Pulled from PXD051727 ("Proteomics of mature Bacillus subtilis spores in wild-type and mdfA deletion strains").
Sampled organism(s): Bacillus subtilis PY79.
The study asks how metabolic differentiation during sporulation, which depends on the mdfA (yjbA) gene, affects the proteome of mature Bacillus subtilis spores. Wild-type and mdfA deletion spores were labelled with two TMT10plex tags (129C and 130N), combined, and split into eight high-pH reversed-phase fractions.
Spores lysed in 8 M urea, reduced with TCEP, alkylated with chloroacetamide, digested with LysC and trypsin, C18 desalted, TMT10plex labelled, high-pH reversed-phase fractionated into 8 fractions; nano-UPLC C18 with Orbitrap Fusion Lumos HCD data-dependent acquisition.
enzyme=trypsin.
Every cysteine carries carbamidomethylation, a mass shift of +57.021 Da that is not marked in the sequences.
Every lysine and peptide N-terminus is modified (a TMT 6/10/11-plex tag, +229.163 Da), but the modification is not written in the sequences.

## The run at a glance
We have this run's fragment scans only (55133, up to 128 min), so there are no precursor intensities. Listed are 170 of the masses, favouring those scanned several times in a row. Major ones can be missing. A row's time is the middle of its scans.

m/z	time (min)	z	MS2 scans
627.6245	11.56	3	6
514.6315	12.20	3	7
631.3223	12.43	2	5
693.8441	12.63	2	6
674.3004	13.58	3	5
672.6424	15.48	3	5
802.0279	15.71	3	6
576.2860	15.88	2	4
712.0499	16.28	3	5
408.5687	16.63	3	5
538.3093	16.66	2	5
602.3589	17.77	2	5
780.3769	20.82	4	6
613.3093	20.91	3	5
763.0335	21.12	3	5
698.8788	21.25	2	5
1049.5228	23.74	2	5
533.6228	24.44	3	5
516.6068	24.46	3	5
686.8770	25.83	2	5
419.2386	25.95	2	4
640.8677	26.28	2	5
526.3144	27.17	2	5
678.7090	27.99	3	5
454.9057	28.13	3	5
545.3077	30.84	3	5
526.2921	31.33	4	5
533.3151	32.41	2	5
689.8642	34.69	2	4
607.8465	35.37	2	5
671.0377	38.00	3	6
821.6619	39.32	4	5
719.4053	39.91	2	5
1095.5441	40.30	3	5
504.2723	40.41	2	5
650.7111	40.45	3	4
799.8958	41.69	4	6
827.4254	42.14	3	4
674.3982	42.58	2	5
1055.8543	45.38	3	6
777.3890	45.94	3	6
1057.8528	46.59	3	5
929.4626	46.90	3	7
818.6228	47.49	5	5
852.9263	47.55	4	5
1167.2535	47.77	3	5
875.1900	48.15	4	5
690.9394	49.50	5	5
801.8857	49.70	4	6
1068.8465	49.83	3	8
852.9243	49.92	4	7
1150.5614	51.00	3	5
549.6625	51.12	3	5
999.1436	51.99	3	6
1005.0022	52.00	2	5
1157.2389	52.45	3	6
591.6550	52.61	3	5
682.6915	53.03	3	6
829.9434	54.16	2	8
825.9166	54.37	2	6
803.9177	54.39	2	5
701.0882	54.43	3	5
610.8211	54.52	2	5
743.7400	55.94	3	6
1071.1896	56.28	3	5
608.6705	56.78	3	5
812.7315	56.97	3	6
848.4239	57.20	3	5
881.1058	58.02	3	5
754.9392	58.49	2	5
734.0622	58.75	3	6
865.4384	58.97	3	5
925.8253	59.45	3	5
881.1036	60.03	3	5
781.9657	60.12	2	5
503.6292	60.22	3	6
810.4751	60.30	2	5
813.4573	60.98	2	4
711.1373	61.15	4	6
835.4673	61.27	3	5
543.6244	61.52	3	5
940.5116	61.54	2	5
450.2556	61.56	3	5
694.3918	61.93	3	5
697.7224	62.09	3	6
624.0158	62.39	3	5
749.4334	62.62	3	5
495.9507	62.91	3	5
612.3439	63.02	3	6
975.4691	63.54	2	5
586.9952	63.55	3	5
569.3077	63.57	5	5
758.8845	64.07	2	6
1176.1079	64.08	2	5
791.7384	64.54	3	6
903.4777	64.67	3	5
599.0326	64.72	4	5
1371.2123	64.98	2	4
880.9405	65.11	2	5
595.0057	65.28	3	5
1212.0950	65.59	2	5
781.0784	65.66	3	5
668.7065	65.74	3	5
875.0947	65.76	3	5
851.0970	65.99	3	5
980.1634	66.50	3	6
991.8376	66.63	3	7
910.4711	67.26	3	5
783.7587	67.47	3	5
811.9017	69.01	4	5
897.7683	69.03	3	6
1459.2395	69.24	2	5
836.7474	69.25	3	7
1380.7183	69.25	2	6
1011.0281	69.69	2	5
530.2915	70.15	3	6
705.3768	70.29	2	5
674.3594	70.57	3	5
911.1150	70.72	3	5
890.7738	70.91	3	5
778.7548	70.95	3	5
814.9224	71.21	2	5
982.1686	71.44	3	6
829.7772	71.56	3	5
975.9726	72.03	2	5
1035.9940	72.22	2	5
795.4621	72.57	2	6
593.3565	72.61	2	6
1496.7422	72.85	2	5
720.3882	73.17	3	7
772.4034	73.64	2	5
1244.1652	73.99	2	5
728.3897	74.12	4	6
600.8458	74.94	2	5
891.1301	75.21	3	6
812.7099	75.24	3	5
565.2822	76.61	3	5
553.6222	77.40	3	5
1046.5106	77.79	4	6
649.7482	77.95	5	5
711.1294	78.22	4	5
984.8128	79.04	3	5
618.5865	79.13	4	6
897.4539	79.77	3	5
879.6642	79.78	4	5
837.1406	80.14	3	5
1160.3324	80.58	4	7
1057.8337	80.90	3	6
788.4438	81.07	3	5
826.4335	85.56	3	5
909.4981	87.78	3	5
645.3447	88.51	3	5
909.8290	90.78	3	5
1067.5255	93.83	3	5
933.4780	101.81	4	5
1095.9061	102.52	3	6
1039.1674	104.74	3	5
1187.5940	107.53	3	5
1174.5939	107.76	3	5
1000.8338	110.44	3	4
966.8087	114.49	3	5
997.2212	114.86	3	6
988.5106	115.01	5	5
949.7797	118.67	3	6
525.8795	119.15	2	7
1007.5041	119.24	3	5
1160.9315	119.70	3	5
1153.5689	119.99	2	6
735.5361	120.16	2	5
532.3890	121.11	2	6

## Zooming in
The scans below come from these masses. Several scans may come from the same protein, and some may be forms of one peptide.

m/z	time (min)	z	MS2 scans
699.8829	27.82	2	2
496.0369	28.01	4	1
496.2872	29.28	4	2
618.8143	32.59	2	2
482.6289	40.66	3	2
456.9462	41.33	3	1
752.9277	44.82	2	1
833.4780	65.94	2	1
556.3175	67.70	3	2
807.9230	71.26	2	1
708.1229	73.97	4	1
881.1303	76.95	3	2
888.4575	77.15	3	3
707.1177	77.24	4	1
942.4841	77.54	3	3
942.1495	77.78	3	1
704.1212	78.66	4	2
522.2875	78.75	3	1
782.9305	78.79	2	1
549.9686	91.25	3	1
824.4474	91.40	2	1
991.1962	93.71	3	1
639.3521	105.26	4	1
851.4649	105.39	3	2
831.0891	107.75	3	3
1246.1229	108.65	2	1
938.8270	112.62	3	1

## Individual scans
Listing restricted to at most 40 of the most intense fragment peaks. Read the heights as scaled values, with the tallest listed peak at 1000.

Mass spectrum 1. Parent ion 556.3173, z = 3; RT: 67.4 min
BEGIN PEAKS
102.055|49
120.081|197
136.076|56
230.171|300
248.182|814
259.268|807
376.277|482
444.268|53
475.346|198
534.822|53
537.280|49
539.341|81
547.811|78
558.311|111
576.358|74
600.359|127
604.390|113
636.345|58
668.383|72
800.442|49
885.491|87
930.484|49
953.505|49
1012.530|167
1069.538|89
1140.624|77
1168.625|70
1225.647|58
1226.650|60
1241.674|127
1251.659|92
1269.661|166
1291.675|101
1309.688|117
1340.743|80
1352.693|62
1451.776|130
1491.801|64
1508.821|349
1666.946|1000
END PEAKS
Labelled peaks: [(376.277, "y1"), (230.171, "whole tag"), (600.359, "b4"), (885.491, "b7"), (539.341, "y2"), (668.383, "y3"), (136.076, "imm. Y"), (102.055, "imm. E")]
Match: AGIEVEGIEYK as its M+1 isotope
How sure: 0.75
Not ruled out: none
Source protein: Phenylalanine--tRNA ligase beta subunit (pheT, P17922), if the peptide is right

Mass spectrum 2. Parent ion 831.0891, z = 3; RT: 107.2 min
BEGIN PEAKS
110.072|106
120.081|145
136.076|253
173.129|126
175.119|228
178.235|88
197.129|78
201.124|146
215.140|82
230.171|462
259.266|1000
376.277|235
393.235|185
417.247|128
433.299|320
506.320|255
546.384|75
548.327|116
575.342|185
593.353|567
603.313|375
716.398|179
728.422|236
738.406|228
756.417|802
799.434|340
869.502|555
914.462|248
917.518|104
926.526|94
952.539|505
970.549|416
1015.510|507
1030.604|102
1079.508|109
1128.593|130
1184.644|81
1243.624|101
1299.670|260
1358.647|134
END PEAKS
Labelled peaks: [(756.417, "b4"), (593.353, "b3"), (869.502, "b5"), (1015.510, "y9-CH4SO"), (952.539, "b6-H2O"), (230.171, "whole tag"), (970.549, "b6"), (603.313, "y5"), (799.434, "y7-CH4SO"), (1299.670, "b9"), (506.320, "b2"), (136.076, "imm. Y"), (914.462, "y8-CH4SO"), (728.422, "a4"), (175.119, "y1"), (738.406, "b4-H2O"), (575.342, "b3-H2O"), (393.235, "b1"), (716.398, "y6"), (201.124, "internal LS"), (1358.647, "y12-CH4SO"), (1128.593, "y10-CH4SO"), (417.247, "y3"), (173.129, "internal LS-CO"), (1079.508, "y9"), (1243.624, "y11-CH4SO"), (215.140, "internal LT"), (1184.644, "b8"), (197.129, "internal LT-H2O")]
Match: YLSYLTVDDITDM(ox)IGELER
How sure: 0.99
Not ruled out: none
Source protein: Magnesium transporter MgtE (mgtE, O34442)

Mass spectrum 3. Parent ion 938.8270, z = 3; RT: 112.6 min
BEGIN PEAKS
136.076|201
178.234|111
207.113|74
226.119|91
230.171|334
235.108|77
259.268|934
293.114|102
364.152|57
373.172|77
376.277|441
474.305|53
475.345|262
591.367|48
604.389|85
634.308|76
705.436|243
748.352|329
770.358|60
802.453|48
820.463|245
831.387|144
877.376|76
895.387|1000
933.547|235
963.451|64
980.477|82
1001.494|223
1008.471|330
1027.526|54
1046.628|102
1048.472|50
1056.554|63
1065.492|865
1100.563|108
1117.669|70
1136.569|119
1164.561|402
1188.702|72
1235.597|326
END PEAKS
Labelled peaks: [(895.387, "b6"), (1065.492, "b8"), (376.277, "y1"), (1164.561, "b9"), (230.171, "whole tag"), (1008.471, "b7"), (748.352, "b5"), (1235.597, "b10"), (475.345, "y2"), (820.463, "y5"), (705.436, "y4"), (933.547, "y6"), (1001.494, "b8-CH4SO"), (136.076, "imm. Y"), (831.387, "b6-CH4SO"), (1136.569, "a9"), (1100.563, "b9-CH4SO"), (1046.628, "y7"), (293.114, "internal YE"), (604.389, "y3"), (980.477, "a7"), (235.108, "internal AY"), (877.376, "b6-H2O"), (634.308, "b4"), (207.113, "internal AY-CO"), (1188.702, "y9"), (1117.669, "y8"), (364.152, "internal AYE"), (1048.472, "b8-NH3"), (802.453, "y5-H2O")]
Match: ADAM(ox)NM(ox)LGVAYEVAAILDTEVK
How sure: 0.99
Not ruled out: none
Source protein: Phenylalanine--tRNA ligase beta subunit (pheT, P17922)

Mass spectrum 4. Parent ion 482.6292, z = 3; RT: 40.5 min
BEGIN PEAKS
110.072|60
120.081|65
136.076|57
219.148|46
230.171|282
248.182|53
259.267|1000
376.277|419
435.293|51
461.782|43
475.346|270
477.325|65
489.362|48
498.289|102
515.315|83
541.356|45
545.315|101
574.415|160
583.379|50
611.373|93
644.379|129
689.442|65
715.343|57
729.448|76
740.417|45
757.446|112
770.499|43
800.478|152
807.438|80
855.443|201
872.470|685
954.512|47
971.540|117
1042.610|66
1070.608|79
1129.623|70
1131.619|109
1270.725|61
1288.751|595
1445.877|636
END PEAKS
Labelled peaks: [(872.470, "b5"), (1445.877, "prec"), (376.277, "y1"), (230.171, "whole tag"), (475.346, "y2"), (855.443, "b5-NH3"), (574.415, "y3"), (800.478, "y5-H2O"), (971.540, "b6"), (757.446, "b4"), (498.289, "b2-NH3"), (611.373, "b3-NH3"), (515.315, "b2"), (1070.608, "b7"), (729.448, "a4"), (1042.610, "a7"), (689.442, "y4"), (954.512, "b6-NH3"), (740.417, "b4-NH3")]
Match: ERIEDVVK
How sure: 0.98
Not ruled out: none
Source protein: N-acetyldiaminopimelate deacetylase (ykuR, O34916)

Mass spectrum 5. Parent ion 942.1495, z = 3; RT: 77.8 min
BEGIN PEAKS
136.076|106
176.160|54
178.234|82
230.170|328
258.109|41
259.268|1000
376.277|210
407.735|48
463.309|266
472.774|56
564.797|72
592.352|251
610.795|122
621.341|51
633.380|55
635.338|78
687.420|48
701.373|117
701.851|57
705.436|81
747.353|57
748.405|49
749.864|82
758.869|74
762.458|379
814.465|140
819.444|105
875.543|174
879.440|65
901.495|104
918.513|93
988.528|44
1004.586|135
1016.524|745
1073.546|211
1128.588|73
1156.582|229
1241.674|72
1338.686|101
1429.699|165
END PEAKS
Labelled peaks: [(762.458, "y5"), (230.170, "whole tag"), (463.309, "y2"), (592.352, "y3"), (376.277, "y1"), (875.543, "y6"), (814.465, "b5"), (1004.586, "y7"), (901.495, "b6"), (705.436, "y4"), (407.735, "b5^2"), (687.420, "y4-H2O")]
Match: LRGEESNGM(ox)ICSLQELGIESK
How sure: 0.90
Not ruled out: none
Source protein: Phenylalanine--tRNA ligase beta subunit (pheT, P17922)

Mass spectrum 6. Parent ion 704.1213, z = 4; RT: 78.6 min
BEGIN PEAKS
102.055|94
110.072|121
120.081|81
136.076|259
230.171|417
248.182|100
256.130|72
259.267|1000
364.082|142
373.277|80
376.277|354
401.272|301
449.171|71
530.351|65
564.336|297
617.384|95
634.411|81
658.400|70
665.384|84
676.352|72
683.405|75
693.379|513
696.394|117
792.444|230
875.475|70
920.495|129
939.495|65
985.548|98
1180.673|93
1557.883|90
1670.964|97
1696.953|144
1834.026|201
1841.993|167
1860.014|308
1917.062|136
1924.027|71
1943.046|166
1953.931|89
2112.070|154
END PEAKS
Labelled peaks: [(230.171, "whole tag"), (376.277, "y1"), (136.076, "imm. Y"), (920.495, "b6"), (110.072, "imm. H"), (102.055, "imm. E"), (120.081, "imm. F"), (658.400, "b4")]
Match: EVTVFDVYEGEHMEEGKK
How sure: 0.60
Not ruled out: none
Source protein: Phenylalanine--tRNA ligase beta subunit (pheT, P17922), if the peptide is right

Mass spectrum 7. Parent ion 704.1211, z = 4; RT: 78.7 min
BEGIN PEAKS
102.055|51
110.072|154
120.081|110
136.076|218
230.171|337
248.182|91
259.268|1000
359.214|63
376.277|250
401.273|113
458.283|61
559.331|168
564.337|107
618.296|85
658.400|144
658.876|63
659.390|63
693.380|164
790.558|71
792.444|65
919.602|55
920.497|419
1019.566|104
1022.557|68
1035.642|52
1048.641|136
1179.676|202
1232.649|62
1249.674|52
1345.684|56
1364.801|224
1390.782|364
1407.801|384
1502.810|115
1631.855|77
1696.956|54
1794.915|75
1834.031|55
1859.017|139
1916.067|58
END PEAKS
Labelled peaks: [(920.497, "b6"), (230.171, "whole tag"), (376.277, "y1"), (136.076, "imm. Y"), (1179.676, "y6"), (559.331, "b3"), (110.072, "imm. H"), (658.400, "b4"), (1048.641, "y5"), (1502.810, "y9"), (120.081, "imm. F"), (1019.566, "b7"), (1631.855, "y10"), (1794.915, "y11"), (790.558, "y3"), (658.876, "y7^2"), (359.214, "b1"), (458.283, "b2"), (919.602, "y4"), (102.055, "imm. E")]
Match: EVTVFDVYEGEHMEEGKK
How sure: 0.99
Not ruled out: none
Source protein: Phenylalanine--tRNA ligase beta subunit (pheT, P17922)

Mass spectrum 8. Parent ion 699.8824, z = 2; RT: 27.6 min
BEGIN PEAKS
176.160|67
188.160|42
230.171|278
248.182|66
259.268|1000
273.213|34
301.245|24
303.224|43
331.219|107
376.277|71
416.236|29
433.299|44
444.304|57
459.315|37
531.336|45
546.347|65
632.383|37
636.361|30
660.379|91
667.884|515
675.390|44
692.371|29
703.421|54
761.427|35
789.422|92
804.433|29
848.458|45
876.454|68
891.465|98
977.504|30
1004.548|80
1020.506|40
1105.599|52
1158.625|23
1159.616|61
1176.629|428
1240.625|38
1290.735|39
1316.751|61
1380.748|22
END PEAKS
Labelled peaks: [(667.884, "prec-CH4SO^2"), (230.171, "whole tag"), (331.219, "b1"), (891.465, "y6-CH4SO"), (789.422, "b5"), (660.379, "b4"), (1004.548, "y7-CH4SO"), (376.277, "y1"), (876.454, "b6"), (546.347, "y3-CH4SO"), (444.304, "b2"), (848.458, "a6"), (531.336, "b3"), (675.390, "y4-CH4SO"), (303.224, "a1"), (459.315, "y2-CH4SO"), (632.383, "a4"), (761.427, "a5"), (804.433, "y5-CH4SO")]
Match: TLSEESM(ox)K
How sure: 0.90
Not ruled out: none
Source protein: N-acetyldiaminopimelate deacetylase (ykuR, O34916)

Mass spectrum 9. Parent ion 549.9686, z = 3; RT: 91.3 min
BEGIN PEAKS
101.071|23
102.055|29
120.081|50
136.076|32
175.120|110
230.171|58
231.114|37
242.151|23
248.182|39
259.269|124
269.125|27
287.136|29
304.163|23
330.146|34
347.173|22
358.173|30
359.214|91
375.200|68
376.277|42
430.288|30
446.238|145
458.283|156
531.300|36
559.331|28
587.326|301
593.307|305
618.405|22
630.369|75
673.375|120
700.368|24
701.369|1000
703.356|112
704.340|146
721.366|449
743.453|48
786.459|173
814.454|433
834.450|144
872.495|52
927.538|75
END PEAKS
Labelled peaks: [(701.369, "b4"), (721.366, "y6"), (814.454, "b5"), (593.307, "y5"), (587.326, "b3"), (786.459, "a5"), (458.283, "b2"), (704.340, "y6-NH3"), (446.238, "y4"), (834.450, "y7"), (673.375, "a4"), (703.356, "y6-H2O"), (175.120, "y1"), (359.214, "b1"), (927.538, "b6"), (375.200, "y3"), (230.171, "whole tag"), (120.081, "imm. F"), (430.288, "a2"), (358.173, "y3-NH3"), (102.055, "imm. E"), (287.136, "y2-NH3"), (559.331, "a3"), (304.163, "y2"), (101.071, "imm. Q"), (242.151, "internal LQ"), (347.173, "internal QFA")]
Match: EVENLLQFAAER
How sure: 0.99
Not ruled out: none
Source protein: Endoribonuclease YbeY (ybeY, P46347)

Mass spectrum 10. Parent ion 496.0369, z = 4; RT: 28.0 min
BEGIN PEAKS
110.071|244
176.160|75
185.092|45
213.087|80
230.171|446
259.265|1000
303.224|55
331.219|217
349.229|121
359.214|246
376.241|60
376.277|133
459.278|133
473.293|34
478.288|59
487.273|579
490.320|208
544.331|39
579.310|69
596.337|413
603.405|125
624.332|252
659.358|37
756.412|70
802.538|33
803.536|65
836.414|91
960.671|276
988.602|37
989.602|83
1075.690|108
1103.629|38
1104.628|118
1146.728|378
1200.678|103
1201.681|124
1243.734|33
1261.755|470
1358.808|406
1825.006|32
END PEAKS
Labelled peaks: [(487.273, "b2"), (230.171, "whole tag"), (596.337, "a3"), (1146.728, "y6"), (960.671, "y4"), (624.332, "b3"), (359.214, "b1"), (110.071, "imm. H"), (331.219, "a1"), (490.320, "y2"), (459.278, "a2"), (376.277, "y1"), (603.405, "y3"), (1075.690, "y5"), (544.331, "internal ADK"), (473.293, "y2-NH3"), (1243.734, "y7-NH3")]
Match: EQHPNADKLNK
How sure: 0.90
Not ruled out: none
Source protein: Phenylalanine--tRNA ligase beta subunit (pheT, P17922)

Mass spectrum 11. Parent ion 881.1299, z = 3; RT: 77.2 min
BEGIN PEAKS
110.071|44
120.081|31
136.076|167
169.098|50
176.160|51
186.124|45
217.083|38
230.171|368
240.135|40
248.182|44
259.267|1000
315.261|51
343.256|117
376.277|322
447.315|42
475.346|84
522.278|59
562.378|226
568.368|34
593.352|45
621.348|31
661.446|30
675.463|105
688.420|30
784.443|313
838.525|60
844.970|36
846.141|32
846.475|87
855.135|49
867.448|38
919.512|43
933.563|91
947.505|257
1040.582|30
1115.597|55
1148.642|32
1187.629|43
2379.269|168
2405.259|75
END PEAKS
Labelled peaks: [(230.171, "whole tag"), (376.277, "y1"), (784.443, "b5"), (947.505, "b6"), (562.378, "y3"), (136.076, "imm. Y"), (343.256, "b1"), (675.463, "y4"), (475.346, "y2"), (838.525, "y5"), (1115.597, "b8"), (315.261, "a1"), (169.098, "internal PA"), (919.512, "a6"), (240.135, "internal PAA"), (217.083, "internal TD"), (568.368, "b3"), (1040.582, "y7")]
Match: LPQTDYPAASEQASDYISVK
How sure: 0.99
Not ruled out: none
Source protein: Phenylalanine--tRNA ligase beta subunit (pheT, P17922)

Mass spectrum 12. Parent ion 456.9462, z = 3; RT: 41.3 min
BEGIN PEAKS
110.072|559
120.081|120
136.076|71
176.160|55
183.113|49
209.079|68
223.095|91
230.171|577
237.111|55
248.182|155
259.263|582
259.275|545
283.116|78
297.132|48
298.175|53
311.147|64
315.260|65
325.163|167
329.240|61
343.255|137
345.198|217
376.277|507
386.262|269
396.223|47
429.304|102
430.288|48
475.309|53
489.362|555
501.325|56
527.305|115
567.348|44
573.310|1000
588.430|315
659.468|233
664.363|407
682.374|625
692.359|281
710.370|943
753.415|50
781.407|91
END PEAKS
Labelled peaks: [(573.310, "b3"), (710.370, "b4"), (682.374, "a4"), (230.171, "whole tag"), (110.072, "imm. H"), (489.362, "y2"), (376.277, "y1"), (588.430, "y3"), (692.359, "b4-H2O"), (659.468, "y4"), (345.198, "b1"), (781.407, "b5"), (753.415, "a5"), (430.288, "a2")]
Match: DLN(deam)HAVLK
How sure: 0.98
Not ruled out: none
Source protein: Carboxy-terminal processing protease CtpB (ctpB, O35002)

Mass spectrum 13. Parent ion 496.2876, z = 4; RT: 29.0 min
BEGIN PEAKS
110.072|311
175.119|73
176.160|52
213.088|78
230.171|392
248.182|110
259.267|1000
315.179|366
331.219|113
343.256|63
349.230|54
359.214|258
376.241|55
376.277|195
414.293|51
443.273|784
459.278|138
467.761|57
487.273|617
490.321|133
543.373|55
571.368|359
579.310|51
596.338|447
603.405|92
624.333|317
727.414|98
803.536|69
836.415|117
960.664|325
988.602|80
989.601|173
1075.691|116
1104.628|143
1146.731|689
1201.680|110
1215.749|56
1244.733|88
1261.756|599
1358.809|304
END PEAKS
Relative to scan 10, this peptide measures about 1.00 Da heavier. The peaks in common include that scan's b2, b3, y1, y2, y3, y4, y5 and y6.
Labelled peaks: [(1146.731, "y6"), (487.273, "b2"), (1261.756, "y7"), (596.338, "a3"), (230.171, "whole tag"), (960.664, "y4"), (624.333, "b3"), (110.072, "imm. H"), (1358.809, "y8"), (359.214, "b1"), (376.277, "y1"), (459.278, "a2"), (490.321, "y2"), (836.415, "b5"), (1075.691, "y5"), (331.219, "a1"), (603.405, "y3"), (1244.733, "y7-NH3"), (213.088, "internal PN(deam)")]
Match: EQHPN(deam)ADKLNK
How sure: 0.98
Not ruled out: none
Source protein: Phenylalanine--tRNA ligase beta subunit (pheT, P17922)

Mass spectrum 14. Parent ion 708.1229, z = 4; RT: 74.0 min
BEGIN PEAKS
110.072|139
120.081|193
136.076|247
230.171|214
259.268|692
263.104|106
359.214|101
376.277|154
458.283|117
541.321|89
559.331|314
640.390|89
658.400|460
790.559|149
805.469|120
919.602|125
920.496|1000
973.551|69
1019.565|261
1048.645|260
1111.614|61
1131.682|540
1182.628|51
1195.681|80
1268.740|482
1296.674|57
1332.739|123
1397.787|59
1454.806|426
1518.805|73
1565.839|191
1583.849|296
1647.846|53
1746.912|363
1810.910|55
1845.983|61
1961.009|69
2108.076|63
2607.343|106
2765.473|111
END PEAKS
Against scan 7, this peptide measures about 16.01 Da heavier. Shared peaks include that scan's b3, b4, b6, b7, y1, y3, y4 and y5. Moved by the same mass: scan 7's y6 to 1195.681, y9 to 1518.805, y10 to 1647.846, y11 to 1810.910.
Labelled peaks: [(920.496, "b6"), (1131.682, "y6-CH4SO"), (1268.740, "y7-CH4SO"), (658.400, "b4"), (1454.806, "y9-CH4SO"), (1746.912, "y11-CH4SO"), (559.331, "b3"), (1583.849, "y10-CH4SO"), (1019.565, "b7"), (1048.645, "y5"), (136.076, "imm. Y"), (230.171, "whole tag"), (120.081, "imm. F"), (376.277, "y1"), (790.559, "y3"), (110.072, "imm. H"), (919.602, "y4"), (1332.739, "y7"), (805.469, "b5"), (458.283, "b2"), (263.104, "internal FD"), (359.214, "b1"), (640.390, "b4-H2O"), (541.321, "b3-H2O"), (1195.681, "y6"), (1518.805, "y9"), (1961.009, "y13-CH4SO"), (2108.076, "y14-CH4SO"), (1845.983, "y12-CH4SO"), (1397.787, "y8-CH4SO"), (1810.910, "y11"), (1647.846, "y10"), (1182.628, "b8")]
Match: EVTVFDVYEGEHM(ox)EEGKK
How sure: 0.99
Not ruled out: none
Source protein: Phenylalanine--tRNA ligase beta subunit (pheT, P17922)

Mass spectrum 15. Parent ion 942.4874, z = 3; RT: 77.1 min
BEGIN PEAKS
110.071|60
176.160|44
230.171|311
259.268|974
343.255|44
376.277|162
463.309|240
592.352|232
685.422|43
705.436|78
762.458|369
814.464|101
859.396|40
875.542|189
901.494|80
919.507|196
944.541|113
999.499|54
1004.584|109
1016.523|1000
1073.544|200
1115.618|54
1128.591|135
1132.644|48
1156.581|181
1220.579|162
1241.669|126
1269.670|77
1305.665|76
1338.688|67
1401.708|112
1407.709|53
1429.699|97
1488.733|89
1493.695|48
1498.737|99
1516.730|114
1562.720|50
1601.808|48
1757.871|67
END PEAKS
Compared with scan 5, this peptide measures about 1.01 Da heavier. Recurring here: that scan's b6, y1, y2, y3, y4, y5, y6 and y7.
Labelled peaks: [(1016.523, "b7"), (762.458, "y5"), (230.171, "whole tag"), (463.309, "y2"), (592.352, "y3"), (1073.544, "b8"), (875.542, "y6"), (1156.581, "b9-CH4SO"), (376.277, "y1"), (1220.579, "b9"), (1516.730, "b12-CH4SO"), (1004.584, "y7"), (814.464, "b5"), (1429.699, "b11-CH4SO"), (901.494, "b6"), (705.436, "y4"), (1269.670, "b10-CH4SO"), (1757.871, "b14-CH4SO"), (1115.618, "y8-NH3"), (999.499, "b7-NH3"), (1562.720, "b12-H2O"), (1132.644, "y8"), (1493.695, "b11"), (343.255, "b1"), (685.422, "b4")]
Match: LRGEESN(deam)GM(ox)ICSLQELGIESK
How sure: 0.99
Not ruled out: none
Source protein: Phenylalanine--tRNA ligase beta subunit (pheT, P17922)

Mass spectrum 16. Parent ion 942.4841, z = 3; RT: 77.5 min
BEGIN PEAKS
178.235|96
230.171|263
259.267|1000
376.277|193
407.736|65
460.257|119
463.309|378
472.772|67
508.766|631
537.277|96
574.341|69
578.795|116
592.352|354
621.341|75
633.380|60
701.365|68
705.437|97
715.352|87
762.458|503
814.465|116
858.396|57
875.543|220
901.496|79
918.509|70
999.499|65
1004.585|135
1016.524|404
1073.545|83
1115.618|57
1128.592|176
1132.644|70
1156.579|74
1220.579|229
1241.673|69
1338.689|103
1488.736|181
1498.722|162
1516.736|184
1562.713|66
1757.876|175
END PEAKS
Same precursor as scan 15 and at about the same time. Recurring here: that scan's y1, y2, y3, y4, y5, y6, y7 and y8.
Labelled peaks: [(508.766, "b7^2"), (762.458, "y5"), (1016.524, "b7"), (463.309, "y2"), (592.352, "y3"), (230.171, "whole tag"), (1220.579, "b9"), (875.543, "y6"), (376.277, "y1"), (1516.736, "b12-CH4SO"), (1757.876, "b14-CH4SO"), (1004.585, "y7"), (814.465, "b5"), (705.437, "y4"), (537.277, "b8^2"), (1073.545, "b8"), (901.496, "b6"), (1156.579, "b9-CH4SO"), (1132.644, "y8"), (574.341, "y3-H2O"), (1562.713, "b12-H2O"), (999.499, "b7-NH3"), (407.736, "b5^2"), (1115.618, "y8-NH3")]
Match: LRGEESN(deam)GM(ox)ICSLQELGIESK
How sure: 0.99
Not ruled out: none
Source protein: Phenylalanine--tRNA ligase beta subunit (pheT, P17922)

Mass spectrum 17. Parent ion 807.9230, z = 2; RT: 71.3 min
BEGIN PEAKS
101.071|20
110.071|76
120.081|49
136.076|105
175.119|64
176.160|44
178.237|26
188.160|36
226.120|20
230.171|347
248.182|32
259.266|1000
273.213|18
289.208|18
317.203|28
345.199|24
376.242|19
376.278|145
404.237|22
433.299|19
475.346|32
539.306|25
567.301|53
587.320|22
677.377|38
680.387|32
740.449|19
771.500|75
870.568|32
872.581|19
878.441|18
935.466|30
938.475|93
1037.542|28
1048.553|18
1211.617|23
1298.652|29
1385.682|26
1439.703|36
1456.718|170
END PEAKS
Labelled peaks: [(230.171, "whole tag"), (136.076, "imm. Y"), (938.475, "b6"), (175.119, "y1"), (567.301, "b3"), (120.081, "imm. F"), (677.377, "y6"), (680.387, "b4"), (935.466, "y8"), (1298.652, "y11"), (1037.542, "b7"), (317.203, "b1"), (539.306, "a3"), (1211.617, "y10"), (404.237, "b2"), (101.071, "imm. Q"), (376.242, "a2"), (289.208, "a1"), (1048.553, "y9")]
Match: SSYIEEVQAGFR
How sure: 0.99
Not ruled out: none
Source protein: Penicillin-binding protein 2A (pbpA, P54488)

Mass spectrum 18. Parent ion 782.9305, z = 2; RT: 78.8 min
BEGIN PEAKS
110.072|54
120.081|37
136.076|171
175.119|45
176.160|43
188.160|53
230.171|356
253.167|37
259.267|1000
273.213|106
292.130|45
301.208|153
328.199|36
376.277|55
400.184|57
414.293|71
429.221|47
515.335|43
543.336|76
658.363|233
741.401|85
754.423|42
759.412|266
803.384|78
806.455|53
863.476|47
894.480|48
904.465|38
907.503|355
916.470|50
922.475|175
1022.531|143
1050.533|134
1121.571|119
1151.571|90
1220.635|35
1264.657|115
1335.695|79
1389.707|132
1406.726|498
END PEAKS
Labelled peaks: [(230.171, "whole tag"), (907.503, "y8"), (759.412, "b5"), (658.363, "b4"), (922.475, "b6"), (136.076, "imm. Y"), (301.208, "b1"), (1022.531, "y9"), (1050.533, "b7"), (1121.571, "b8"), (1264.657, "y11"), (273.213, "a1"), (1151.571, "y10"), (741.401, "b5-H2O"), (543.336, "b3"), (414.293, "b2"), (806.455, "y7"), (894.480, "a6"), (292.130, "internal YQ"), (515.335, "y5"), (904.465, "b6-H2O"), (328.199, "y3-NH3"), (1220.635, "b9")]
Match: ALEDTYQAVLRG
How sure: 0.99
Not ruled out: none
Source protein: Phenylalanine--tRNA ligase beta subunit (pheT, P17922)

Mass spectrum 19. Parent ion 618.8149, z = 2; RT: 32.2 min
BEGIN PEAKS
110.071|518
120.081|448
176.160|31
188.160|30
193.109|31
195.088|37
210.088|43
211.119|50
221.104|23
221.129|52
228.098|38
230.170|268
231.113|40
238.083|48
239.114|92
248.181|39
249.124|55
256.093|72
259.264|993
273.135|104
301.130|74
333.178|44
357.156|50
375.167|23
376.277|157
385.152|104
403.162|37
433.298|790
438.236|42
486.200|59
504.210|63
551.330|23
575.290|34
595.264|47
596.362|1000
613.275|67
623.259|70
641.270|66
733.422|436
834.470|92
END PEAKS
Labelled peaks: none made
Match: unassigned

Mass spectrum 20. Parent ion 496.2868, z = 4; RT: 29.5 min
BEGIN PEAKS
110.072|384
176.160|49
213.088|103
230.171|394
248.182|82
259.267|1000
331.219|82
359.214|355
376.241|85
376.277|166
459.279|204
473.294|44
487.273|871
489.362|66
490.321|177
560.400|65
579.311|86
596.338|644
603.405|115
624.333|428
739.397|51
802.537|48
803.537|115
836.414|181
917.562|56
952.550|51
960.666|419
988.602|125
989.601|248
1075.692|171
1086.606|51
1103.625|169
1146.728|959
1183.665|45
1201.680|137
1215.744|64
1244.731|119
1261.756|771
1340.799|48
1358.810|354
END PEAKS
Same precursor as scan 13. The peaks in common include scan 13's y1, y2, y3, y4, y5, y6, y7 and y8.
Labelled peaks: [(1146.728, "y6"), (487.273, "b2"), (1261.756, "y7"), (596.338, "a3"), (624.333, "b3"), (960.666, "y4"), (230.171, "whole tag"), (110.072, "imm. H"), (359.214, "b1"), (1358.810, "y8"), (459.279, "a2"), (836.414, "b5"), (490.321, "y2"), (1075.692, "y5"), (376.277, "y1"), (1244.731, "y7-NH3"), (603.405, "y3"), (213.088, "internal PN(deam)"), (331.219, "a1"), (1340.799, "y8-H2O"), (473.294, "y2-NH3")]
Match: EQHPN(deam)ADKLNK
How sure: 0.98
Not ruled out: none
Source protein: Phenylalanine--tRNA ligase beta subunit (pheT, P17922)

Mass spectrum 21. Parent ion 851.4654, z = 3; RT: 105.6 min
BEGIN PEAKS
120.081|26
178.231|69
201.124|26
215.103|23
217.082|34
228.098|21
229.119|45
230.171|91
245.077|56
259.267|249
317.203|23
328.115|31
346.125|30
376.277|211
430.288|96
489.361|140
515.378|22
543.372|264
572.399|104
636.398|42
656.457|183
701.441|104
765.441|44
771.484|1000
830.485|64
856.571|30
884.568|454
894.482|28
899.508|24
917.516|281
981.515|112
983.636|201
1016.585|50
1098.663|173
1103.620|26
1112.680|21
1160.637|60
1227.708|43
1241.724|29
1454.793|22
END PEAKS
Labelled peaks: [(771.484, "b5"), (884.568, "b6"), (917.516, "y6-CH4SO"), (543.372, "b3"), (376.277, "y1"), (983.636, "b7"), (656.457, "b4"), (1098.663, "b8"), (489.361, "y2"), (981.515, "y6"), (701.441, "y4-CH4SO"), (572.399, "y3-CH4SO"), (430.288, "b2"), (230.171, "whole tag"), (830.485, "y5-CH4SO"), (1160.637, "y9-CH4SO"), (245.077, "internal DE"), (1016.585, "y7-CH4SO"), (229.119, "internal ID"), (765.441, "y4"), (1227.708, "b9"), (636.398, "y3"), (217.082, "internal SE"), (328.115, "internal DET-H2O"), (346.125, "internal DET"), (856.571, "a6"), (894.482, "y5"), (1103.620, "y8-CH4SO"), (201.124, "internal ID-CO"), (317.203, "b1"), (215.103, "internal VD"), (1454.793, "b12-H2O"), (515.378, "a3")]
Match: SLLIDIVDETGSVSEEM(ox)LK
How sure: 0.99
Not ruled out: none
Source protein: Endoribonuclease YbeY (ybeY, P46347)

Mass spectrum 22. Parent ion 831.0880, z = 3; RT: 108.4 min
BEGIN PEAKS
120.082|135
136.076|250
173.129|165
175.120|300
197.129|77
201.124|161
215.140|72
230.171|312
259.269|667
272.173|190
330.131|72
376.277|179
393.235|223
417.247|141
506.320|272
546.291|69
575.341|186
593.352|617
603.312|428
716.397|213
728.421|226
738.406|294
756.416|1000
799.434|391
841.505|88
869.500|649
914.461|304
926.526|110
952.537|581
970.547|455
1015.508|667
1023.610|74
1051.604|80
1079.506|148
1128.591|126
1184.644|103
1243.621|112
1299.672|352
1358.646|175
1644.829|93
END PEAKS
Same precursor as scan 2. Recurring here: that scan's b6, b8, b9, y1, y3, y5, y6 and y9.
Labelled peaks: [(756.416, "b4"), (1015.508, "y9-CH4SO"), (869.500, "b5"), (593.352, "b3"), (952.537, "b6-H2O"), (970.547, "b6"), (603.312, "y5"), (799.434, "y7-CH4SO"), (1299.672, "b9"), (230.171, "whole tag"), (914.461, "y8-CH4SO"), (175.120, "y1"), (738.406, "b4-H2O"), (506.320, "b2"), (136.076, "imm. Y"), (728.421, "a4"), (393.235, "b1"), (716.397, "y6"), (575.341, "b3-H2O"), (1358.646, "y12-CH4SO"), (173.129, "internal LS-CO"), (201.124, "internal LS"), (1079.506, "y9"), (417.247, "y3"), (1128.591, "y10-CH4SO"), (1243.621, "y11-CH4SO"), (1184.644, "b8"), (841.505, "a5"), (1051.604, "b7-H2O"), (197.129, "internal LT-H2O"), (330.131, "internal VDD"), (215.140, "internal LT"), (546.291, "y4")]
Match: YLSYLTVDDITDM(ox)IGELER
How sure: 0.99
Not ruled out: none
Source protein: Magnesium transporter MgtE (mgtE, O34442)

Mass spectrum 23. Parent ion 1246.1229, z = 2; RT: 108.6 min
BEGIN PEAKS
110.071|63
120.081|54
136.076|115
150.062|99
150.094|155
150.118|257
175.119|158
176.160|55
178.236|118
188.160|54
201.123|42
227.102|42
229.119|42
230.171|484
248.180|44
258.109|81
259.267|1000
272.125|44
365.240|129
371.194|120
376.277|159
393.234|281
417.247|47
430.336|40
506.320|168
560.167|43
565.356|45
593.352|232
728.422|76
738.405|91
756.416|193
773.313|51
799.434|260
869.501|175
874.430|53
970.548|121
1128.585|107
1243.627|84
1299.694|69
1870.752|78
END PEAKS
Same neutral mass as scan 22, at another charge and at about the same time. Shared peaks include that scan's b1, b2, b3, b4, b5, b6, y1 and y3.
Labelled peaks: [(230.171, "whole tag"), (393.234, "b1"), (799.434, "y7-CH4SO"), (593.352, "b3"), (756.416, "b4"), (869.501, "b5"), (506.320, "b2"), (175.119, "y1"), (365.240, "a1"), (970.548, "b6"), (136.076, "imm. Y"), (738.405, "b4-H2O"), (1243.627, "y11-CH4SO"), (728.422, "a4"), (417.247, "y3"), (565.356, "a3")]
Match: YLSYLTVDDITDM(ox)IGELER
How sure: 0.90
Not ruled out: none
Source protein: Magnesium transporter MgtE (mgtE, O34442)

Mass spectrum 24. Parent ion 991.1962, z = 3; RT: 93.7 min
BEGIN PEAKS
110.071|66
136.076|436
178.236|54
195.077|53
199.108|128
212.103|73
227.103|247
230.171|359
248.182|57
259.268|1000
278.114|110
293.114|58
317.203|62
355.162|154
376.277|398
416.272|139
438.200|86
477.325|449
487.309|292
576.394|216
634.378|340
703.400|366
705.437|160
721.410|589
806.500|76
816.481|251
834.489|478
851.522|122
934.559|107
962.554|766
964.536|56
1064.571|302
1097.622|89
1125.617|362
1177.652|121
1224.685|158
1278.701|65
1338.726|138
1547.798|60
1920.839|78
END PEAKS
Labelled peaks: [(962.554, "b7"), (721.410, "b5"), (834.489, "b6"), (477.325, "y2"), (136.076, "imm. Y"), (376.277, "y1"), (703.400, "b5-H2O"), (1125.617, "b8"), (230.171, "whole tag"), (634.378, "b4"), (1064.571, "y7"), (487.309, "b3"), (816.481, "b6-H2O"), (227.103, "internal PE"), (576.394, "y3"), (705.437, "y4"), (1224.685, "b9"), (355.162, "internal PEQ"), (416.272, "b2"), (1338.726, "b10"), (199.108, "internal PE-CO"), (1177.652, "y8"), (934.559, "a7"), (1097.622, "a8"), (806.500, "a6"), (212.103, "internal NP"), (1278.701, "y9"), (317.203, "b1"), (1547.798, "b12-NH3")]
Match: SVAFSLQYVNPEQTLTEEEVTK as its M+1 isotope
How sure: 0.98
Not ruled out: none
Source protein: Phenylalanine--tRNA ligase beta subunit (pheT, P17922)

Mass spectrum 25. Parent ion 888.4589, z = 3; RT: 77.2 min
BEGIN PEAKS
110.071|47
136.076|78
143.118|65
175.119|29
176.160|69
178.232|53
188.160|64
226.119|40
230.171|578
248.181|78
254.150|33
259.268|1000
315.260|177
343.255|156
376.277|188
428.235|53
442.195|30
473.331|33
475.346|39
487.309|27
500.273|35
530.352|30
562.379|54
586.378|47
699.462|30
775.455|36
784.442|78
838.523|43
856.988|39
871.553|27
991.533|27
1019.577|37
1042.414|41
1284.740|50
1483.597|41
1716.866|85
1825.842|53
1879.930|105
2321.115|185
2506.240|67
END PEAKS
Labelled peaks: [(230.171, "whole tag"), (376.277, "y1"), (2321.115, "y19"), (315.260, "a1"), (343.255, "b1"), (1879.930, "y15"), (1716.866, "y14"), (784.442, "b5"), (136.076, "imm. Y"), (562.379, "y3"), (1825.842, "b15"), (838.523, "y5"), (475.346, "y2"), (442.195, "internal PQTD")]
Match: LPQTDYPAASEQASDYISVK with a sodium ion in place of a proton (+21.982 Da); the site is not settled
How sure: 0.40
Not ruled out: none
Source protein: Phenylalanine--tRNA ligase beta subunit (pheT, P17922), if the peptide is right

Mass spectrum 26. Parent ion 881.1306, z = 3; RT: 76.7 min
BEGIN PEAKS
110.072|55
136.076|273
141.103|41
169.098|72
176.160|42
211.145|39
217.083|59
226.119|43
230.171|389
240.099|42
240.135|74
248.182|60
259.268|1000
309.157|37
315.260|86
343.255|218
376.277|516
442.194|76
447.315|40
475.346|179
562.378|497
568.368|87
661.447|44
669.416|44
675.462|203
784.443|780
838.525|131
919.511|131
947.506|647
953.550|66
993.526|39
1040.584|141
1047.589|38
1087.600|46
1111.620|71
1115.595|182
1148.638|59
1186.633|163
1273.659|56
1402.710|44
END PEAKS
The same precursor as scan 11. Recurring here: scan 11's b6, b8, y1, y2, y3, y4, y5 and y7.
Labelled peaks: [(784.443, "b5"), (947.506, "b6"), (376.277, "y1"), (562.378, "y3"), (230.171, "whole tag"), (136.076, "imm. Y"), (343.255, "b1"), (675.462, "y4"), (1115.595, "b8"), (475.346, "y2"), (1186.633, "b9"), (1040.584, "y7"), (838.525, "y5"), (919.511, "a6"), (568.368, "b3"), (315.260, "a1"), (442.194, "internal PQTD"), (240.135, "internal PAA"), (169.098, "internal PA"), (1111.620, "y8"), (953.550, "y6"), (217.083, "internal TD"), (1273.659, "b10"), (1087.600, "a8"), (1402.710, "b11"), (669.416, "b4"), (226.119, "internal PQ"), (141.103, "internal PA-CO")]
Match: LPQTDYPAASEQASDYISVK
How sure: 0.99
Not ruled out: none
Source protein: Phenylalanine--tRNA ligase beta subunit (pheT, P17922)

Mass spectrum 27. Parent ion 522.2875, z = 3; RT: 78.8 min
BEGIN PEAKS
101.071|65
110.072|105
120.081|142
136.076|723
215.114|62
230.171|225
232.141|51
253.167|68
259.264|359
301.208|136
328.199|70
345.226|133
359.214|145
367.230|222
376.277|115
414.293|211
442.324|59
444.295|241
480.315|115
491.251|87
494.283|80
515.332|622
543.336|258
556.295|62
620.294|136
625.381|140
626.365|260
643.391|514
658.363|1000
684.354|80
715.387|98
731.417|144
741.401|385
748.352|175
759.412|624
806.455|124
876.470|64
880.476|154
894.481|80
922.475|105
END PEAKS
The same neutral mass as scan 18, in a different charge state and at about the same time. The peaks in common include that scan's b1, b2, b3, b4, b5, b6, y5 and y7.
Labelled peaks: [(658.363, "b4"), (136.076, "imm. Y"), (759.412, "b5"), (515.332, "y5"), (643.391, "y6"), (741.401, "b5-H2O"), (626.365, "y6-NH3"), (543.336, "b3"), (444.295, "y4"), (230.171, "whole tag"), (414.293, "b2"), (731.417, "a5"), (301.208, "b1"), (345.226, "y3"), (806.455, "y7"), (922.475, "b6"), (894.481, "a6"), (328.199, "y3-NH3"), (101.071, "imm. Q"), (215.114, "y2-NH3"), (232.141, "y2")]
Match: ALEDTYQAVLRG
How sure: 0.99
Not ruled out: none
Source protein: Phenylalanine--tRNA ligase beta subunit (pheT, P17922)

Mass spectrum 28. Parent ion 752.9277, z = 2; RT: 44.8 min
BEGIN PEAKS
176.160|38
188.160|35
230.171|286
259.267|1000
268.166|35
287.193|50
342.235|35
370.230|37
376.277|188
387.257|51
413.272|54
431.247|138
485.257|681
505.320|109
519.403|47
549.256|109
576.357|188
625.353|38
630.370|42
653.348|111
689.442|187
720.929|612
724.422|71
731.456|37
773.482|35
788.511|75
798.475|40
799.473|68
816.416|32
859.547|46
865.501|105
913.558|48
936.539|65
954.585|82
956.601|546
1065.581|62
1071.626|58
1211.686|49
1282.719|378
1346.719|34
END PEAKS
Labelled peaks: [(485.257, "b3-CH4SO"), (720.929, "prec-CH4SO^2"), (956.601, "y7"), (230.171, "whole tag"), (576.357, "y3"), (376.277, "y1"), (689.442, "y4"), (653.348, "b5-CH4SO"), (505.320, "y2"), (549.256, "b3"), (865.501, "b7-CH4SO"), (788.511, "y5"), (936.539, "b8-CH4SO"), (1065.581, "b9-CH4SO"), (1071.626, "y8"), (287.193, "b1"), (859.547, "y6"), (370.230, "b2-CH4SO"), (268.166, "internal PAV"), (816.416, "b6")]
Match: GM(ox)DPAVLAEK
How sure: 0.99
Not ruled out: none
Source protein: Phenylalanine--tRNA ligase beta subunit (pheT, P17922)

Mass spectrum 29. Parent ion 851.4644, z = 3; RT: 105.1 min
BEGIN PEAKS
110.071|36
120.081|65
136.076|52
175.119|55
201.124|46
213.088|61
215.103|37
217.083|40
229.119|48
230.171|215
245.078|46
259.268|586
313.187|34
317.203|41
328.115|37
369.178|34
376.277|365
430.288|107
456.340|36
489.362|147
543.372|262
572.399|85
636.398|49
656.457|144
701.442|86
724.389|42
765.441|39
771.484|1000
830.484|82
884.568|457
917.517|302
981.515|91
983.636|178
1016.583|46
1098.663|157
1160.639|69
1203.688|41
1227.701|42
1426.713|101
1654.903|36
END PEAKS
Same precursor as scan 21. Shared peaks include scan 21's b7, b8, b9, y1, y2, y3, y4 and y6.
Labelled peaks: [(771.484, "b5"), (884.568, "b6"), (376.277, "y1"), (917.517, "y6-CH4SO"), (543.372, "b3"), (230.171, "whole tag"), (983.636, "b7"), (1098.663, "b8"), (489.362, "y2"), (656.457, "b4"), (430.288, "b2"), (981.515, "y6"), (701.442, "y4-CH4SO"), (572.399, "y3-CH4SO"), (830.484, "y5-CH4SO"), (1160.639, "y9-CH4SO"), (636.398, "y3"), (229.119, "internal ID"), (1016.583, "y7-CH4SO"), (201.124, "internal ID-CO"), (245.078, "internal DE"), (1227.701, "b9"), (317.203, "b1"), (217.083, "internal SE"), (765.441, "y4"), (215.103, "internal VD")]
Match: SLLIDIVDETGSVSEEM(ox)LK
How sure: 0.99
Not ruled out: none
Source protein: Endoribonuclease YbeY (ybeY, P46347)

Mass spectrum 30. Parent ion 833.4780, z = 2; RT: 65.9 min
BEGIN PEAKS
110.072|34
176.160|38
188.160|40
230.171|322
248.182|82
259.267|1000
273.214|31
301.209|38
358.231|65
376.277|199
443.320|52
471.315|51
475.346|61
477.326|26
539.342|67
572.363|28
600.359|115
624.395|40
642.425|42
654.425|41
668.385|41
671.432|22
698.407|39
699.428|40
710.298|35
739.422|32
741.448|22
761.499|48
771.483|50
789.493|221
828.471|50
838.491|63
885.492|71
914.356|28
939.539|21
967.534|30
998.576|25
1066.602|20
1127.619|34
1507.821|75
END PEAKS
Labelled peaks: [(230.171, "whole tag"), (376.277, "y1"), (600.359, "b4"), (885.492, "b7"), (539.342, "y2"), (358.231, "b2"), (838.491, "y5"), (443.320, "a3"), (471.315, "b3"), (828.471, "b6"), (668.385, "y3"), (699.428, "b5"), (301.209, "b1"), (1127.619, "b9"), (273.214, "a1"), (967.534, "y6"), (572.363, "a4"), (998.576, "b8"), (671.432, "a5"), (1066.602, "y7")]
Match: AGIEVEGIEYK
How sure: 0.99
Not ruled out: none
Source protein: Phenylalanine--tRNA ligase beta subunit (pheT, P17922)

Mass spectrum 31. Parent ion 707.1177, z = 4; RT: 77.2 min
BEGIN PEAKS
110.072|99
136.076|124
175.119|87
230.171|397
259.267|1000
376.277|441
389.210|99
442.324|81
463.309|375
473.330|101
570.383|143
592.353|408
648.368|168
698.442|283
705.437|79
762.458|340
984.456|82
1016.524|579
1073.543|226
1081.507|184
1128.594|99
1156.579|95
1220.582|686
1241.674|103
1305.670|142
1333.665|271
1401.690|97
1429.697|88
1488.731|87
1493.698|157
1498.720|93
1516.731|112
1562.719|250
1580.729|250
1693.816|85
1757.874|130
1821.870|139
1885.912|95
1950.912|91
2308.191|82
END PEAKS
Same neutral mass as scan 15, in a different charge state and at about the same time. Recurring here: scan 15's b8, b9, b11, y1, y2, y3, y4 and y5.
Labelled peaks: [(1220.582, "b9"), (1016.524, "b7"), (376.277, "y1"), (592.353, "y3"), (230.171, "whole tag"), (463.309, "y2"), (762.458, "y5"), (1333.665, "b10"), (1580.729, "b12"), (1562.719, "b12-H2O"), (1073.543, "b8"), (1493.698, "b11"), (1305.670, "a10"), (1821.870, "b14"), (1757.874, "b14-CH4SO"), (1516.731, "b12-CH4SO"), (1156.579, "b9-CH4SO"), (1950.912, "b15"), (1429.697, "b11-CH4SO"), (1693.816, "b13"), (705.437, "y4")]
Match: LRGEESN(deam)GM(ox)ICSLQELGIESK
How sure: 0.95
Not ruled out: none
Source protein: Phenylalanine--tRNA ligase beta subunit (pheT, P17922)

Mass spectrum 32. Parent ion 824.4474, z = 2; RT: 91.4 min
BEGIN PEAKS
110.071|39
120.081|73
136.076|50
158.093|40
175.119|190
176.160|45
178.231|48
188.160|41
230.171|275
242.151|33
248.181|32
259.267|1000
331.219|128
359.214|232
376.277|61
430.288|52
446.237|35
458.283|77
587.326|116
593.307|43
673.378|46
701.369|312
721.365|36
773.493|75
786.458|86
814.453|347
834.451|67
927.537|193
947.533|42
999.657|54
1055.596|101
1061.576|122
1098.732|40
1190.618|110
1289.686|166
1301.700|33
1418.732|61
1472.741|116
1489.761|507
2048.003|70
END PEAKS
The same neutral mass as scan 9, in a different charge state and at about the same time. Shared peaks include that scan's b4, b5, b6, y1, y4, y5, y6 and y7.
Labelled peaks: [(814.453, "b5"), (701.369, "b4"), (230.171, "whole tag"), (359.214, "b1"), (927.537, "b6"), (175.119, "y1"), (1289.686, "y11"), (331.219, "a1"), (1061.576, "y9"), (587.326, "b3"), (1190.618, "y10"), (1055.596, "b7"), (786.458, "a5"), (458.283, "b2"), (120.081, "imm. F"), (834.451, "y7"), (430.288, "a2"), (673.378, "a4"), (593.307, "y5"), (947.533, "y8"), (158.093, "y1-NH3"), (721.365, "y6"), (446.237, "y4"), (242.151, "internal LQ")]
Match: EVENLLQFAAER
How sure: 0.99
Not ruled out: none
Source protein: Endoribonuclease YbeY (ybeY, P46347)

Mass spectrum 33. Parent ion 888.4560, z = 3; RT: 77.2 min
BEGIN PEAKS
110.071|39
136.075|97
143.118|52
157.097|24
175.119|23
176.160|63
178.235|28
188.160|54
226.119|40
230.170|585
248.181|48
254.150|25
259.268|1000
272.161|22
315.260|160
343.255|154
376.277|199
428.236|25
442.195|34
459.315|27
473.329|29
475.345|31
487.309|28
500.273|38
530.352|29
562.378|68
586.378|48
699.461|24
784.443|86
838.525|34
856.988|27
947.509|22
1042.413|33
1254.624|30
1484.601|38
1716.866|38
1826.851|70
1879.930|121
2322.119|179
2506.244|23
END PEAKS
Labelled peaks: [(230.170, "whole tag"), (376.277, "y1"), (315.260, "a1"), (343.255, "b1"), (1879.930, "y15"), (136.075, "imm. Y"), (784.443, "b5"), (562.378, "y3"), (1716.866, "y14"), (838.525, "y5"), (442.195, "internal PQTD"), (475.345, "y2"), (947.509, "b6")]
Match: LPQTDYPAASEQASDYISVK, carrying a sodium ion in place of a proton (+21.982 Da) at an undetermined site
How sure: 0.40
Not ruled out: none
Source protein: Phenylalanine--tRNA ligase beta subunit (pheT, P17922), if the peptide is right

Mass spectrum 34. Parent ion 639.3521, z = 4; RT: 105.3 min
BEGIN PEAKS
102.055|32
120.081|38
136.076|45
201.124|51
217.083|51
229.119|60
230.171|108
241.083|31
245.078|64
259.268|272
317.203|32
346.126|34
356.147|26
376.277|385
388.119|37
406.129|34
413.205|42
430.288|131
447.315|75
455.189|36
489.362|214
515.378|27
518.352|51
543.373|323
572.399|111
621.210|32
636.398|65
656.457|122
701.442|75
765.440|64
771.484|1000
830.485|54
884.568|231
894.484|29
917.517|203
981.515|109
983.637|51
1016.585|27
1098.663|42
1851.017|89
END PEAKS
Labelled peaks: [(771.484, "b5"), (376.277, "y1"), (543.373, "b3"), (884.568, "b6"), (489.362, "y2"), (917.517, "y6-CH4SO"), (430.288, "b2"), (656.457, "b4"), (572.399, "y3-CH4SO"), (981.515, "y6"), (230.171, "whole tag"), (701.442, "y4-CH4SO"), (636.398, "y3"), (245.078, "internal DE"), (765.440, "y4"), (229.119, "internal ID"), (830.485, "y5-CH4SO"), (983.637, "b7"), (217.083, "internal SE"), (201.124, "internal ID-CO"), (1098.663, "b8"), (388.119, "internal EEM(ox)-H2O"), (346.126, "internal DET"), (406.129, "internal EEM(ox)"), (102.055, "imm. E"), (317.203, "b1"), (894.484, "y5"), (515.378, "a3"), (1016.585, "y7-CH4SO")]
Match: SLLIDIVDETGSVSEEM(ox)LK as its M+2 isotope
How sure: 0.99
Not ruled out: none
Source protein: Endoribonuclease YbeY (ybeY, P46347)

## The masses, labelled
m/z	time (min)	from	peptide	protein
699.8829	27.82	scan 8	TLSEESM(ox)K	ykuR
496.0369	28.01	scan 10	EQHPNADKLNK	pheT
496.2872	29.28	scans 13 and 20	EQHPN(deam)ADKLNK	pheT
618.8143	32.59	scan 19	no label	-
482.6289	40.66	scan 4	ERIEDVVK	ykuR
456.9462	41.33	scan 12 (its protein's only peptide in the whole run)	DLN(deam)HAVLK	ctpB (rests on one peptide)
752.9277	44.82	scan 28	GM(ox)DPAVLAEK	pheT
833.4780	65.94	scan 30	AGIEVEGIEYK	pheT
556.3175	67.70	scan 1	AGIEVEGIEYK as its M+1 isotope (uncertain)	pheT, if the peptide is right
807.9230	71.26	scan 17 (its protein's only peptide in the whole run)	SSYIEEVQAGFR	pbpA (rests on one peptide)
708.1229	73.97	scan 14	EVTVFDVYEGEHM(ox)EEGKK	pheT
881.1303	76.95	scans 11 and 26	LPQTDYPAASEQASDYISVK	pheT
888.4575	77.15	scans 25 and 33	LPQTDYPAASEQASDYISVK plus a sodium ion in place of a proton (+21.982 Da), site not determined (only a guess)	pheT, if the peptide is right
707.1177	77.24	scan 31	LRGEESN(deam)GM(ox)ICSLQELGIESK	pheT
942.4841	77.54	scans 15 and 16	LRGEESN(deam)GM(ox)ICSLQELGIESK	pheT
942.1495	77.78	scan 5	LRGEESNGM(ox)ICSLQELGIESK	pheT
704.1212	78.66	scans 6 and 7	EVTVFDVYEGEHMEEGKK	pheT
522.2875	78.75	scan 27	ALEDTYQAVLRG	pheT
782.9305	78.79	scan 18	ALEDTYQAVLRG	pheT
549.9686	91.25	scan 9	EVENLLQFAAER	ybeY
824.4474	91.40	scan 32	EVENLLQFAAER	ybeY
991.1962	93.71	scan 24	SVAFSLQYVNPEQTLTEEEVTK as its M+1 isotope	pheT
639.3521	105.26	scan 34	SLLIDIVDETGSVSEEM(ox)LK as its M+2 isotope	ybeY
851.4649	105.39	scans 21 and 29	SLLIDIVDETGSVSEEM(ox)LK	ybeY
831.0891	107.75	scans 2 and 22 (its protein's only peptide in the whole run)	YLSYLTVDDITDM(ox)IGELER	mgtE (rests on one peptide)
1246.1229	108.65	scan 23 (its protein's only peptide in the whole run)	YLSYLTVDDITDM(ox)IGELER	mgtE (rests on one peptide)
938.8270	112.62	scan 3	ADAM(ox)NM(ox)LGVAYEVAAILDTEVK	pheT

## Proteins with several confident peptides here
- Scans 3, 5, 7, 10, 11, 13, 14, 15, 16, 18, 20, 24, 26, 27, 28, 30 and 31: 9 peptides of Phenylalanine--tRNA ligase beta subunit (pheT, P17922). These scans cover residues 16-25, 29-39, 55-65, 111-131, 174-215, 746-785 and 793-804 of its 804 residues. Scans 1, 6, 25 and 33 may belong here too.
- Scans 4 and 8: 2 peptides of N-acetyldiaminopimelate deacetylase (ykuR, O34916). These scans cover residues 251-258 and 262-269 of its 374 residues.
- Scans 9, 21, 29, 32 and 34: 2 peptides of Endoribonuclease YbeY (ybeY, P46347). These scans cover residues 2-32 of its 157 residues.